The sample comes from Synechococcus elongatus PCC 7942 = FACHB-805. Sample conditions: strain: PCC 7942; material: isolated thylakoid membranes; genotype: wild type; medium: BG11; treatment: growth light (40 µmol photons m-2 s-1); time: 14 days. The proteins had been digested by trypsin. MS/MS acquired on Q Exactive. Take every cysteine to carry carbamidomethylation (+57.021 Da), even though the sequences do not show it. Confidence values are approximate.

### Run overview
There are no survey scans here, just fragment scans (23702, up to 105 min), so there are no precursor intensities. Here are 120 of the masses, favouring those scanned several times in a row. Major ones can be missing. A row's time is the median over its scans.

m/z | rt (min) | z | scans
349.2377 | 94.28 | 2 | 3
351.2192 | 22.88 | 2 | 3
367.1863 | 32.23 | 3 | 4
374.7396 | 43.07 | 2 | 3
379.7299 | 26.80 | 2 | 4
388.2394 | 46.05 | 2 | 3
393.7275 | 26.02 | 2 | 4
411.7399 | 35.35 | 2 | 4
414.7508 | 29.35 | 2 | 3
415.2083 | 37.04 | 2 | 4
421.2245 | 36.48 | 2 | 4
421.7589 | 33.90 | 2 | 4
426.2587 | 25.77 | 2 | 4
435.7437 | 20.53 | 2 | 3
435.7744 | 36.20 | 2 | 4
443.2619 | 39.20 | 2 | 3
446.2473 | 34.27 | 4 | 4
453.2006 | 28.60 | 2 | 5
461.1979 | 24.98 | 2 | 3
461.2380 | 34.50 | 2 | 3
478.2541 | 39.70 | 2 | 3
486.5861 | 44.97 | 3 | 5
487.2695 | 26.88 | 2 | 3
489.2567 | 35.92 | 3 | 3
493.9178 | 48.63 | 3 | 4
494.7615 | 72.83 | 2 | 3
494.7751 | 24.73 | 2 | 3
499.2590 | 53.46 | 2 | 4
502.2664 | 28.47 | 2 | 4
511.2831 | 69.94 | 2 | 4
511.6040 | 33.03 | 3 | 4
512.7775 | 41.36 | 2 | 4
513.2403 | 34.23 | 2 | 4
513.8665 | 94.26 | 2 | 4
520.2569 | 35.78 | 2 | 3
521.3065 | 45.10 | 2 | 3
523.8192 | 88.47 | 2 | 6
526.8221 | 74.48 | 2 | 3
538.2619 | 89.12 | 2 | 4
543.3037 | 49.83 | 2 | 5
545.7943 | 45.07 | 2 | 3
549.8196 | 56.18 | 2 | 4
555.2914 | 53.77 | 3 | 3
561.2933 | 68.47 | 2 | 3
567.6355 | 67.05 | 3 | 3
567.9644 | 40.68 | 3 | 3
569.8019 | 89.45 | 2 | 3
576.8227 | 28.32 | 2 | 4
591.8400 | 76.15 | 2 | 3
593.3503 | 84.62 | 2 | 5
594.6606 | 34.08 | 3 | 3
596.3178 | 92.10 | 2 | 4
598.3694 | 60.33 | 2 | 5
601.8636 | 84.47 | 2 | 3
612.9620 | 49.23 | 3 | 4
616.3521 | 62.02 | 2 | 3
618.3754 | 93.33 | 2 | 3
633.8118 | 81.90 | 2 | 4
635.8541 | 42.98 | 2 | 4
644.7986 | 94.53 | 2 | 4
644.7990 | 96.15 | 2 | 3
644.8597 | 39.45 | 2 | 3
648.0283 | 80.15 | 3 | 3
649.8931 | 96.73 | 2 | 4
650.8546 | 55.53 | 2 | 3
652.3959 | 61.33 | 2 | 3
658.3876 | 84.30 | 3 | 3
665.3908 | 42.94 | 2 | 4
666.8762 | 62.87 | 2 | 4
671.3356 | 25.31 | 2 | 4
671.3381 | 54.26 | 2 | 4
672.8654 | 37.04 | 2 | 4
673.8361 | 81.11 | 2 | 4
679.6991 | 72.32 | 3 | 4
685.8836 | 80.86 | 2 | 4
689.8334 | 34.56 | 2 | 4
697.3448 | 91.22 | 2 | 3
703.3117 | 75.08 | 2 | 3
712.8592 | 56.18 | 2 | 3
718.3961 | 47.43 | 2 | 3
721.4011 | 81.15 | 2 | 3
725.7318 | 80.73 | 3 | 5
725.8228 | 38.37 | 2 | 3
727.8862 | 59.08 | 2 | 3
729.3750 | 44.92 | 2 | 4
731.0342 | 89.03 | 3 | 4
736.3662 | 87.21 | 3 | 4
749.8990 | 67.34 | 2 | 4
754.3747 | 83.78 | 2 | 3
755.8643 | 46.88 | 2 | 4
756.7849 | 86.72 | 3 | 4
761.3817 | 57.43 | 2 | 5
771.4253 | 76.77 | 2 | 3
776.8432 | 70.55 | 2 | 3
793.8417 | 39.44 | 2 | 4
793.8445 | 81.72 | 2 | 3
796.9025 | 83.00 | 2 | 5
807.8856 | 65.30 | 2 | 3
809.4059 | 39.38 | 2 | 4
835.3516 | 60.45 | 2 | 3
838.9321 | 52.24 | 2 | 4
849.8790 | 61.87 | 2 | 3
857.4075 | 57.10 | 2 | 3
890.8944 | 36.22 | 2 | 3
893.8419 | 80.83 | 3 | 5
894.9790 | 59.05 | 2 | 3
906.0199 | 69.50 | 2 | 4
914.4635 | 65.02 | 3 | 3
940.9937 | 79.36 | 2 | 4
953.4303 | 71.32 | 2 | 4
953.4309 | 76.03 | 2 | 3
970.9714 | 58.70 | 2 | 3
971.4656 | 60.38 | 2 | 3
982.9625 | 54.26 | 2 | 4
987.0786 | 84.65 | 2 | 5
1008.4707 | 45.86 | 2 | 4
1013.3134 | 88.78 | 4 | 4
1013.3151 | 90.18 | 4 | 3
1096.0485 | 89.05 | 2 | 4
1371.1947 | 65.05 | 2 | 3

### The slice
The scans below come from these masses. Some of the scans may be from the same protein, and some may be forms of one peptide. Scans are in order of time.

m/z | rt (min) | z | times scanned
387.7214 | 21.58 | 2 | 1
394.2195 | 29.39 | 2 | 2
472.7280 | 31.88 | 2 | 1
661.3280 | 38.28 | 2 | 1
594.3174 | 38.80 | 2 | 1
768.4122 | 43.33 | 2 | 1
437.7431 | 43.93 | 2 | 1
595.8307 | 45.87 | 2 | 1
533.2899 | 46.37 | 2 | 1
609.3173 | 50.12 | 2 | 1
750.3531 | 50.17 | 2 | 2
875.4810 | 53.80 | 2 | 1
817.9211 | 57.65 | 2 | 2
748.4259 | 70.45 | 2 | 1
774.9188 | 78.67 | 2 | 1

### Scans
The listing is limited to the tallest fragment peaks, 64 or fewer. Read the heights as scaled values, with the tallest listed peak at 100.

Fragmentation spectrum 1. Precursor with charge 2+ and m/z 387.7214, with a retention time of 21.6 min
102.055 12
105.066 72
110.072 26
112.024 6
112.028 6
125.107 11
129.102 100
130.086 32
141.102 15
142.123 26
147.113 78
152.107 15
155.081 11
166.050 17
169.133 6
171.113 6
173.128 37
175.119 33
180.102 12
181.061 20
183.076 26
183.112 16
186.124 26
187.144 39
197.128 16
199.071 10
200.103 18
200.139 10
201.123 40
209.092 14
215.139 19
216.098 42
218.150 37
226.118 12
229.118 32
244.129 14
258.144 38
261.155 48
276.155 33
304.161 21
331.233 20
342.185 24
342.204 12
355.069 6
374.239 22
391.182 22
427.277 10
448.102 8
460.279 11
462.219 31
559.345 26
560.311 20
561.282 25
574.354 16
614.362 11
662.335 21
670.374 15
Interpretation: SQVELAK
Match confidence: 0.98
From: Protein translocase subunit SecD (secD, Q31RZ5)
Peaks accounted for:
102.055 imm E
129.102 y1-H2O
130.086 y1-NH3
147.113 y1
199.071 b2-NH3
200.139 y2-H2O
201.123 y2-NH3
216.098 b2
218.150 y2
331.233 y3
342.204 internal-VEL
460.279 y4
559.345 y5
670.374 y6-NH3

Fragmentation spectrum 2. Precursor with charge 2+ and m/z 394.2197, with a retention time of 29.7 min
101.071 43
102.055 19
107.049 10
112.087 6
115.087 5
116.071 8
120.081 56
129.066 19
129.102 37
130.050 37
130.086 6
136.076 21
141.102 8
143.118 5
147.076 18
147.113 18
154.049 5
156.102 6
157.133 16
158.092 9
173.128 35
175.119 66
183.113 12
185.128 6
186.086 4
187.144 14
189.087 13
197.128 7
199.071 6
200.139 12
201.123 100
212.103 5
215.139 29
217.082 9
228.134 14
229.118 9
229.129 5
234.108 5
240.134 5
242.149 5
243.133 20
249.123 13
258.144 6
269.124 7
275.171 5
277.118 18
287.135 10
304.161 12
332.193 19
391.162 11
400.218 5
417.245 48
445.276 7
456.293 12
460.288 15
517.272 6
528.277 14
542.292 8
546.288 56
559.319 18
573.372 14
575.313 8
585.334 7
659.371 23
Interpretation: GALEIER
Match confidence: 0.85
From: Protein translocase subunit SecD (secD, Q31RZ5)
Peaks accounted for:
101.071 a2
102.055 imm E
112.087 imm R-NH3
129.066 b2
158.092 y1-NH3
175.119 y1
242.149 b3
287.135 y2-NH3
304.161 y2
400.218 y3-NH3
417.245 y3
528.277 y4-H2O
546.288 y4
659.371 y5

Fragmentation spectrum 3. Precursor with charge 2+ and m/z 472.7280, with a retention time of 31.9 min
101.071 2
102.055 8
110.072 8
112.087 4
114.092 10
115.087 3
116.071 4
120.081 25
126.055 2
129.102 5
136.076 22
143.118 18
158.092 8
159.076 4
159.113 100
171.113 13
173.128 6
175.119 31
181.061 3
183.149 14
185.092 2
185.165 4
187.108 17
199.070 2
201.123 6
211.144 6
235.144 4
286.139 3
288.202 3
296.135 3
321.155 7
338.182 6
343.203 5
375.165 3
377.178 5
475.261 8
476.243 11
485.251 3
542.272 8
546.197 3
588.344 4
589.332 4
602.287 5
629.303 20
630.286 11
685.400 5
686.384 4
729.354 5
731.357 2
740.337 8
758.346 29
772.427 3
Interpretation: SVESGFYR
Match confidence: 0.99
From: Protein translocase subunit SecD (secD, Q31RZ5)
Peaks accounted for:
102.055 imm E
112.087 imm R-NH3
120.081 imm F
136.076 imm Y
158.092 y1-NH3
159.113 a2
175.119 y1
187.108 b2
321.155 y2-NH3
338.182 y2
485.251 y3
542.272 y4
629.303 y5
740.337 y6-H2O
758.346 y6

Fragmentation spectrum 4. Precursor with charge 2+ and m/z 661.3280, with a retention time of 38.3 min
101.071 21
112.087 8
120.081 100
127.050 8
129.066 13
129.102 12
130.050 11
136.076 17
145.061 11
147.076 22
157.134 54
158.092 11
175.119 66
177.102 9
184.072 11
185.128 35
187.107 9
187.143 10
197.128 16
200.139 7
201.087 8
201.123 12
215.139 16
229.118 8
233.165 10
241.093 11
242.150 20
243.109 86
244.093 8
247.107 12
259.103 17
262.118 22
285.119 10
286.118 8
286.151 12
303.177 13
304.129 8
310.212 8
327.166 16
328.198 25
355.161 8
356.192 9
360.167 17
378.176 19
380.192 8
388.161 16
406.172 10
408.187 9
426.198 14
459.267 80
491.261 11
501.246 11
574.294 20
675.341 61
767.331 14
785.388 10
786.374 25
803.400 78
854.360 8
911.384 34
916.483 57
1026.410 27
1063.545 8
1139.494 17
Interpretation: GSGGFLQTDGVQR
Match confidence: 0.99
From: 5'-nucleotidase (Synpcc7942_0770, Q31Q67)
Peaks accounted for:
101.071 imm Q
112.087 imm R-NH3
120.081 imm F
127.050 b2-H2O
145.061 b2
158.092 y1-NH3
175.119 y1
184.072 b3-H2O
241.093 b4-H2O
242.150 internal-LQ
259.103 b4
262.118 internal-GGF
286.151 y2-NH3
303.177 y2
378.176 a5
388.161 b5-H2O
406.172 b5
459.267 y4
501.246 b6-H2O
574.294 y5
675.341 y6
785.388 y7-H2O
786.374 y7-NH3
803.400 y7
916.483 y8
1063.545 y9

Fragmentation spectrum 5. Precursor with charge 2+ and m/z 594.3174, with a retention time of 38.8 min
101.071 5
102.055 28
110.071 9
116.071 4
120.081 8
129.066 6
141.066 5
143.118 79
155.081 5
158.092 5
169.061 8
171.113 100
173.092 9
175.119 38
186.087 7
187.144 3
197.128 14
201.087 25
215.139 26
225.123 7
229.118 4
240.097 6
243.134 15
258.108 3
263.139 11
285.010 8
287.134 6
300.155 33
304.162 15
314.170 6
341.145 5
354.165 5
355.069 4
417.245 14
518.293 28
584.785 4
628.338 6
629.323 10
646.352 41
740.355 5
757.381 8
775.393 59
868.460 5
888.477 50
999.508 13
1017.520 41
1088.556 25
Interpretation: VAELEQTLER
Match confidence: 0.99
From: Protein translocase subunit SecD (secD, Q31RZ5)
Peaks accounted for:
101.071 imm Q
102.055 imm E
143.118 a2
158.092 y1-NH3
171.113 b2
173.092 internal-AE-CO
175.119 y1
187.144 internal-TL-CO
197.128 internal-TL-H2O
201.087 internal-AE
215.139 internal-TL
225.123 internal-EL-H2O
240.097 internal-EQ-H2O
243.134 internal-EL
258.108 internal-EQ
287.134 y2-NH3
300.155 b3
304.162 y2
314.170 internal-AEL
417.245 y3
518.293 y4
628.338 y5-H2O
629.323 y5-NH3
646.352 y5
757.381 y6-H2O
775.393 y6
888.477 y7
999.508 y8-H2O
1017.520 y8
1088.556 y9

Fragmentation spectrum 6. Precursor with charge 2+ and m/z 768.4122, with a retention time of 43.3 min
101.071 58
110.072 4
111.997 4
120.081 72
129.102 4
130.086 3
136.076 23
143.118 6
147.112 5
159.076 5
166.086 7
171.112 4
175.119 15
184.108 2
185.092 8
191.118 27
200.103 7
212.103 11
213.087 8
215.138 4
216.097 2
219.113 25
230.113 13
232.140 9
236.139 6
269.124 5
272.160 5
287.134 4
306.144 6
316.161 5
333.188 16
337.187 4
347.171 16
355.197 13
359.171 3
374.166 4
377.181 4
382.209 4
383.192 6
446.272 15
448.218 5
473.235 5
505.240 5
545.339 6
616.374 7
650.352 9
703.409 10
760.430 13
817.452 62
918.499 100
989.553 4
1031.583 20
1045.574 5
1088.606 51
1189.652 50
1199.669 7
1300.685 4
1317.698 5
Interpretation: FAQTGITGGSAVITGR
Match confidence: 0.99
From: Protein translocase subunit SecD (secD, Q31RZ5)
Peaks accounted for:
101.071 imm Q
120.081 imm F
143.118 internal-GI-CO
159.076 internal-TG
171.112 internal-GI
175.119 y1
191.118 a2
200.103 internal-AQ
212.103 internal-QT-H2O
215.138 internal-IT
216.097 internal-TGG
219.113 b2
230.113 internal-QT
232.140 y2
269.124 internal-QTG-H2O
272.160 internal-TGI
287.134 internal-QTG
316.161 y3-NH3
333.188 y3
347.171 b3
446.272 y4
448.218 b4
505.240 b5
545.339 y5
616.374 y6
650.352 y14-H2O^2
703.409 y7
760.430 y8
817.452 y9
918.499 y10
1031.583 y11
1088.606 y12
1189.652 y13
1300.685 y14-NH3

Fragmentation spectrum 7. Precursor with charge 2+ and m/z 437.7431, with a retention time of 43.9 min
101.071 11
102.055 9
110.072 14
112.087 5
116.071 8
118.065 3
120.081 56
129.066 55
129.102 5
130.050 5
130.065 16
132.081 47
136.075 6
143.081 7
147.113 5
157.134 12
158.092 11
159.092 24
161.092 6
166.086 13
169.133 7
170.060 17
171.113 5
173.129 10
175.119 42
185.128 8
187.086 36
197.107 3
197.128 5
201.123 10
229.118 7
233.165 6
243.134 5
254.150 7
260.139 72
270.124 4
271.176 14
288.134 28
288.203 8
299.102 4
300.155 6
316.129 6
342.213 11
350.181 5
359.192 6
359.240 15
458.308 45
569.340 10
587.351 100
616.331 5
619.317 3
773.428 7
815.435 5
Interpretation: TWEVALR
Match confidence: 0.99
From: Protein translocase subunit SecD (secD, Q31RZ5)
Peaks accounted for:
102.055 imm E
112.087 imm R-NH3
157.134 internal-AL-CO
158.092 y1-NH3
159.092 imm W
171.113 internal-VA
175.119 y1
185.128 internal-AL
201.123 internal-EV-CO
229.118 internal-EV
260.139 a2
270.124 b2-H2O
271.176 y2-NH3
288.134 b2
288.203 y2
300.155 internal-EVA
316.129 internal-WE
342.213 y3-NH3
359.240 y3
458.308 y4
569.340 y5-H2O
587.351 y5
773.428 y6

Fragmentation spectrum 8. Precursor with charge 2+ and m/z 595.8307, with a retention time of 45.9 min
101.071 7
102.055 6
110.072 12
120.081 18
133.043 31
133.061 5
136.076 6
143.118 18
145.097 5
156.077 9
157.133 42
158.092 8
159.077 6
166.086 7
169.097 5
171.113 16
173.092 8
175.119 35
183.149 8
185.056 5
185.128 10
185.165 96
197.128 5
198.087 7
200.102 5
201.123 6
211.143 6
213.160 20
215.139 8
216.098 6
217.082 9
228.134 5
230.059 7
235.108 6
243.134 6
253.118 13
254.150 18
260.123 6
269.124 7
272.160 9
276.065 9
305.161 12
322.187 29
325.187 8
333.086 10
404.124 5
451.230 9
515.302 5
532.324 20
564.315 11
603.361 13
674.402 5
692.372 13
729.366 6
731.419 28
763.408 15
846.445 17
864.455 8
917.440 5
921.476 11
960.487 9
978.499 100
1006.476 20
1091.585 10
Interpretation: VLGGTAQLEFR
Match confidence: 0.99
From: Protein translocase subunit SecD (secD, Q31RZ5)
Peaks accounted for:
101.071 imm Q
102.055 imm E
120.081 imm F
143.118 internal-LG-CO
145.097 internal-TA-CO
158.092 y1-NH3
159.077 internal-GT
171.113 internal-LG
173.092 internal-TA
175.119 y1
185.165 a2
198.087 internal-GGT-H2O
200.102 internal-AQ
213.160 b2
215.139 internal-LE-CO
216.098 internal-GGT
228.134 internal-LGG
243.134 internal-LE
305.161 y2-NH3
322.187 y2
451.230 y3
564.315 y4
692.372 y5
763.408 y6
846.445 y7-H2O
864.455 y7
921.476 y8
960.487 y9-H2O
978.499 y9
1091.585 y10

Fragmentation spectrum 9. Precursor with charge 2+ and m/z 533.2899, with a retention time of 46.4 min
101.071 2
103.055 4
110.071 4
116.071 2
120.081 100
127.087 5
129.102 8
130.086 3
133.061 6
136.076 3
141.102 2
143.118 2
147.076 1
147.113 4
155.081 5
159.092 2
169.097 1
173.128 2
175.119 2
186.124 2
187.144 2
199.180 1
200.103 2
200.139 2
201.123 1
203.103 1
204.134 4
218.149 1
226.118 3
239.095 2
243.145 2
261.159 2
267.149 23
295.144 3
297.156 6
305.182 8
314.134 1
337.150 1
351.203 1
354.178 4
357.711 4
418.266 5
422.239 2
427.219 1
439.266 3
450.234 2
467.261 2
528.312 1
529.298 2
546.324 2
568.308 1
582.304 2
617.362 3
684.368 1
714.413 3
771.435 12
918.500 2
Interpretation: FFGPAQITGK
Match confidence: 0.99
From: Protein translocase subunit SecD (secD, Q31RZ5)
Peaks accounted for:
101.071 imm Q
120.081 imm F
127.087 internal-GP-CO
129.102 y1-H2O
130.086 y1-NH3
141.102 internal-PA-CO
147.113 y1
155.081 internal-GP
169.097 internal-PA
186.124 y2-H2O
200.103 internal-AQ
204.134 y2
226.118 internal-GPA
267.149 a2
295.144 b2
297.156 internal-PAQ
305.182 y3
354.178 internal-GPAQ
357.711 y7^2
418.266 y4
528.312 y5-H2O
529.298 y5-NH3
546.324 y5
568.308 internal-PAQITG
617.362 y6
714.413 y7
771.435 y8
918.500 y9

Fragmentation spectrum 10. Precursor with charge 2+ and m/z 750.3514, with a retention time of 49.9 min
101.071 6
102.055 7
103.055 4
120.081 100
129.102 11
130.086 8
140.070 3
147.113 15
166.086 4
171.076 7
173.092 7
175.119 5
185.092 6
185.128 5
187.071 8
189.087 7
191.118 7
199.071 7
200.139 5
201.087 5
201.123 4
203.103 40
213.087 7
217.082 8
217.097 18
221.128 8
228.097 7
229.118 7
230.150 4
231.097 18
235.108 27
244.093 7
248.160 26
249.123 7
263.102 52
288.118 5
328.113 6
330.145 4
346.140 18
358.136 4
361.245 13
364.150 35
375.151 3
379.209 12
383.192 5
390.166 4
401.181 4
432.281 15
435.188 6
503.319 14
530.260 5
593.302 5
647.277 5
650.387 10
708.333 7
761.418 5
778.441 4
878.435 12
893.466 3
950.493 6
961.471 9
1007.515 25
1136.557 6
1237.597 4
Interpretation: FDTEGGDQFAALTK
Match confidence: 0.99
From: Protein translocase subunit SecD (secD, Q31RZ5)
Peaks accounted for:
101.071 imm Q
102.055 imm E
120.081 imm F
129.102 y1-H2O
130.086 y1-NH3
147.113 y1
185.128 internal-AL
187.071 internal-EG
189.087 internal-DT-CO
199.071 internal-DT-H2O
203.103 internal-TE-CO
213.087 internal-TE-H2O
217.082 internal-DT
230.150 y2-H2O
231.097 internal-TE
235.108 a2
244.093 internal-DQ
248.160 y2
263.102 b2
288.118 internal-TEG
346.140 b3-H2O
358.136 internal-GGDQ
361.245 y3
364.150 b3
432.281 y4
503.319 y5
650.387 y6
761.418 y7-NH3
778.441 y7
893.466 y8
950.493 y9
1007.515 y10
1136.557 y11
1237.597 y12

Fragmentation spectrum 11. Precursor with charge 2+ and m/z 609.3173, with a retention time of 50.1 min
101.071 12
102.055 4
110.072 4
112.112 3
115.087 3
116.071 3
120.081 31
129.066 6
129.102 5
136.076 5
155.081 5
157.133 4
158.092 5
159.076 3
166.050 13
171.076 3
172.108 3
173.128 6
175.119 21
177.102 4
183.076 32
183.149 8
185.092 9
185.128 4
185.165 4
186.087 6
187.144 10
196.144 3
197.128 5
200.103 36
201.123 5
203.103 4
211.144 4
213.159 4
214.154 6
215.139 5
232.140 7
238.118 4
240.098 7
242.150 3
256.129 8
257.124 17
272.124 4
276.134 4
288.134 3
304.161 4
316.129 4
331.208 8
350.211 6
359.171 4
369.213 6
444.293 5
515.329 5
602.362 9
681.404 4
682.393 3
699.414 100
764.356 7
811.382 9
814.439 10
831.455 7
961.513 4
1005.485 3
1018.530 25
Interpretation: AQGFDPSAIVGR
Match confidence: 0.99
From: 5'-nucleotidase (Synpcc7942_0770, Q31Q67)
Peaks accounted for:
101.071 imm Q
120.081 imm F
157.133 internal-AI-CO
158.092 y1-NH3
159.076 internal-SA
172.108 a2
175.119 y1
183.076 b2-NH3
185.092 internal-PS
185.128 internal-AI
185.165 internal-IV-CO
186.087 internal-QG
200.103 b2
213.159 internal-IV
232.140 y2
238.118 internal-PSA-H2O
240.098 b3-NH3
256.129 internal-PSA
257.124 b3
331.208 y3
350.211 y7^2
369.213 internal-PSAI
444.293 y4
515.329 y5
602.362 y6
681.404 y7-H2O
682.393 y7-NH3
699.414 y7
814.439 y8
961.513 y9
1018.530 y10

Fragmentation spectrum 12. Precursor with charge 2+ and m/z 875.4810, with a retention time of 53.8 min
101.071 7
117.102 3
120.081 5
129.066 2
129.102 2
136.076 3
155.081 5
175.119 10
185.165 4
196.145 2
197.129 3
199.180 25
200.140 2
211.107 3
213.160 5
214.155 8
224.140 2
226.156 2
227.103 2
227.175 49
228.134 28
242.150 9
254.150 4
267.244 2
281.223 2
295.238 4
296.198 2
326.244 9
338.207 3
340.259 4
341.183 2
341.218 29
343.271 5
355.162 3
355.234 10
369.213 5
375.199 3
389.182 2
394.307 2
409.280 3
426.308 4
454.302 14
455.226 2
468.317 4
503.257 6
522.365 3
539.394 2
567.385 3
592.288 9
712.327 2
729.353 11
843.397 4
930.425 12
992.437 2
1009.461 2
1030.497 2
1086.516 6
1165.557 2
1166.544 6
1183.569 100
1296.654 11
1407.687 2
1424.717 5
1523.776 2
Interpretation: ILVQLPGVSNPEQAER
Match confidence: 0.99
From: Protein translocase subunit SecD (secD, Q31RZ5)
Peaks accounted for:
101.071 imm Q
155.081 internal-PG
175.119 y1
185.165 internal-LV-CO
199.180 a2
200.140 internal-VQ-CO
213.160 internal-LV
214.155 internal-QL-CO
227.103 internal-PE
227.175 b2
228.134 internal-VQ
242.150 internal-QL
254.150 internal-PGV
326.244 b3
341.183 internal-PGVS
341.218 internal-LVQ
355.162 internal-PEQ
375.199 y3
426.308 a4
454.302 b4
455.226 internal-PGVSN
503.257 y4
539.394 a5
567.385 b5
592.288 y11^2
712.327 y6-NH3
729.353 y6
843.397 y7
930.425 y8
1086.516 y10
1165.557 y11-H2O
1166.544 y11-NH3
1183.569 y11
1296.654 y12
1407.687 y13-NH3
1424.717 y13
1523.776 y14

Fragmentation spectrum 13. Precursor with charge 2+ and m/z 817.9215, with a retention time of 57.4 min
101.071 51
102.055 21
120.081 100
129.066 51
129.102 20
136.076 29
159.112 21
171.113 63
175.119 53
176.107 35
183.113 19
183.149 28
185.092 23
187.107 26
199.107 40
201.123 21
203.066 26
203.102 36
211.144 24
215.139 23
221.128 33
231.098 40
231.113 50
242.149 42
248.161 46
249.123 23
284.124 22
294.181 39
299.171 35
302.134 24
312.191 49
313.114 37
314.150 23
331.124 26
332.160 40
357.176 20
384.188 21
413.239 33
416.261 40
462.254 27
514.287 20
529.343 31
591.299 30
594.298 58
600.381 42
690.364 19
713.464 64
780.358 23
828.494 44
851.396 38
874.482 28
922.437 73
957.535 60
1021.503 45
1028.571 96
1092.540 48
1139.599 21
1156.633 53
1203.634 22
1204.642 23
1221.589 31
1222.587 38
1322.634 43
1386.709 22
Interpretation: FTTEQAEDLAIQLR
Match confidence: 0.99
From: Protein translocase subunit SecD (secD, Q31RZ5)
Peaks accounted for:
101.071 imm Q
102.055 imm E
120.081 imm F
175.119 y1
221.128 a2
231.113 b2-H2O
249.123 b2
332.160 b3-H2O
413.239 internal-DLAI
416.261 y3
529.343 y4
600.381 y5
713.464 y6
828.494 y7
957.535 y8
1028.571 y9
1139.599 y10-NH3
1156.633 y10
1386.709 y12

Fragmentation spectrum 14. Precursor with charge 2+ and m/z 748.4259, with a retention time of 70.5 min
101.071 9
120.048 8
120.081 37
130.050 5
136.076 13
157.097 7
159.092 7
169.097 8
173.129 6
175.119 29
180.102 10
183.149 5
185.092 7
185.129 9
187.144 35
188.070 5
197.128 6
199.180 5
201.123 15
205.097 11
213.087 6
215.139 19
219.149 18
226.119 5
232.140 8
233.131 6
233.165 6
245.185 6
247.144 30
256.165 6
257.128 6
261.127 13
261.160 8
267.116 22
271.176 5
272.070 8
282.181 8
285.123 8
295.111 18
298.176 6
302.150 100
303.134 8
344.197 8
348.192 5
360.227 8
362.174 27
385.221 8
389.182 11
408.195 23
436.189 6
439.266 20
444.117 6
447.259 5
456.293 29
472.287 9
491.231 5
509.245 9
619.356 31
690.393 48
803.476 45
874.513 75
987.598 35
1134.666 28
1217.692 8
Interpretation: TLM[+15.9949]FLAIAYPALR
Match confidence: 0.90
From: Protein translocase subunit SecD (secD, Q31RZ5)
Peaks accounted for:
120.081 imm F
136.076 imm Y
169.097 internal-PA
175.119 y1
185.129 internal-LA
187.144 a2
197.128 b2-H2O
215.139 b2
233.131 internal-LM[+15.9949]-CO
233.165 internal-FL-CO
256.165 internal-AIA
261.127 internal-LM[+15.9949]
261.160 internal-FL
267.116 internal-M[+15.9949]F-CO
271.176 y2-NH3
282.181 internal-PAL
295.111 internal-M[+15.9949]F
298.176 b3-CH4SO
348.192 internal-IAY
362.174 b3
408.195 internal-LM[+15.9949]F
439.266 y4-NH3
456.293 y4
491.231 b4-H2O
509.245 b4
619.356 y5
690.393 y6
803.476 y7
874.513 y8
987.598 y9
1134.666 y10

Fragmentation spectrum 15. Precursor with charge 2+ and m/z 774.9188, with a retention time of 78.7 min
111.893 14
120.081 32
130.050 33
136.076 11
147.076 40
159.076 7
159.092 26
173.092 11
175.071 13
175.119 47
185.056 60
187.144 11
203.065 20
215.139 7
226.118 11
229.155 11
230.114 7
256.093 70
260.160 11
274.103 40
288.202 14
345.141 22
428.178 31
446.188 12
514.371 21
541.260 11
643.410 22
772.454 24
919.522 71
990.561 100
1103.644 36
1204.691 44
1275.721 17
Interpretation: unknown

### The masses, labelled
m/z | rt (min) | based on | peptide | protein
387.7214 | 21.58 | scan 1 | SQVELAK | secD
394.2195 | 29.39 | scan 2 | GALEIER | secD
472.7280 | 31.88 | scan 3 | SVESGFYR | secD
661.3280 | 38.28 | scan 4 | GSGGFLQTDGVQR | 5'-nucleotidase (Q31Q67)
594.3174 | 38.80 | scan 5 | VAELEQTLER | secD
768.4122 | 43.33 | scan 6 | FAQTGITGGSAVITGR | secD
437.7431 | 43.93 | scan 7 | TWEVALR | secD
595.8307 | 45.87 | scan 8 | VLGGTAQLEFR | secD
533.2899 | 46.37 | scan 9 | FFGPAQITGK | secD
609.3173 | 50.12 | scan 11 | AQGFDPSAIVGR | 5'-nucleotidase (Q31Q67)
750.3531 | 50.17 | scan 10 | FDTEGGDQFAALTK | secD
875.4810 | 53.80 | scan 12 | ILVQLPGVSNPEQAER | secD
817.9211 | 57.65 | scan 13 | FTTEQAEDLAIQLR | secD
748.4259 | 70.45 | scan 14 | TLM[+15.9949]FLAIAYPALR | secD
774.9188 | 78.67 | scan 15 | unlabelled | -

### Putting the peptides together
- Scans 1, 2, 3, 5, 6, 7, 8, 9, 10, 12, 13 and 14: 12 peptides of Protein translocase subunit SecD (secD, Q31RZ5). These scans cover residues 86-112, 134-140, 148-174, 189-209, 236-265, 380-387 and 438-450 of its 464 residues.
- Scans 4 and 11: 2 peptides of 5'-nucleotidase (Synpcc7942_0770, Q31Q67). These scans cover residues 314-325 and 417-429 of its 494 residues.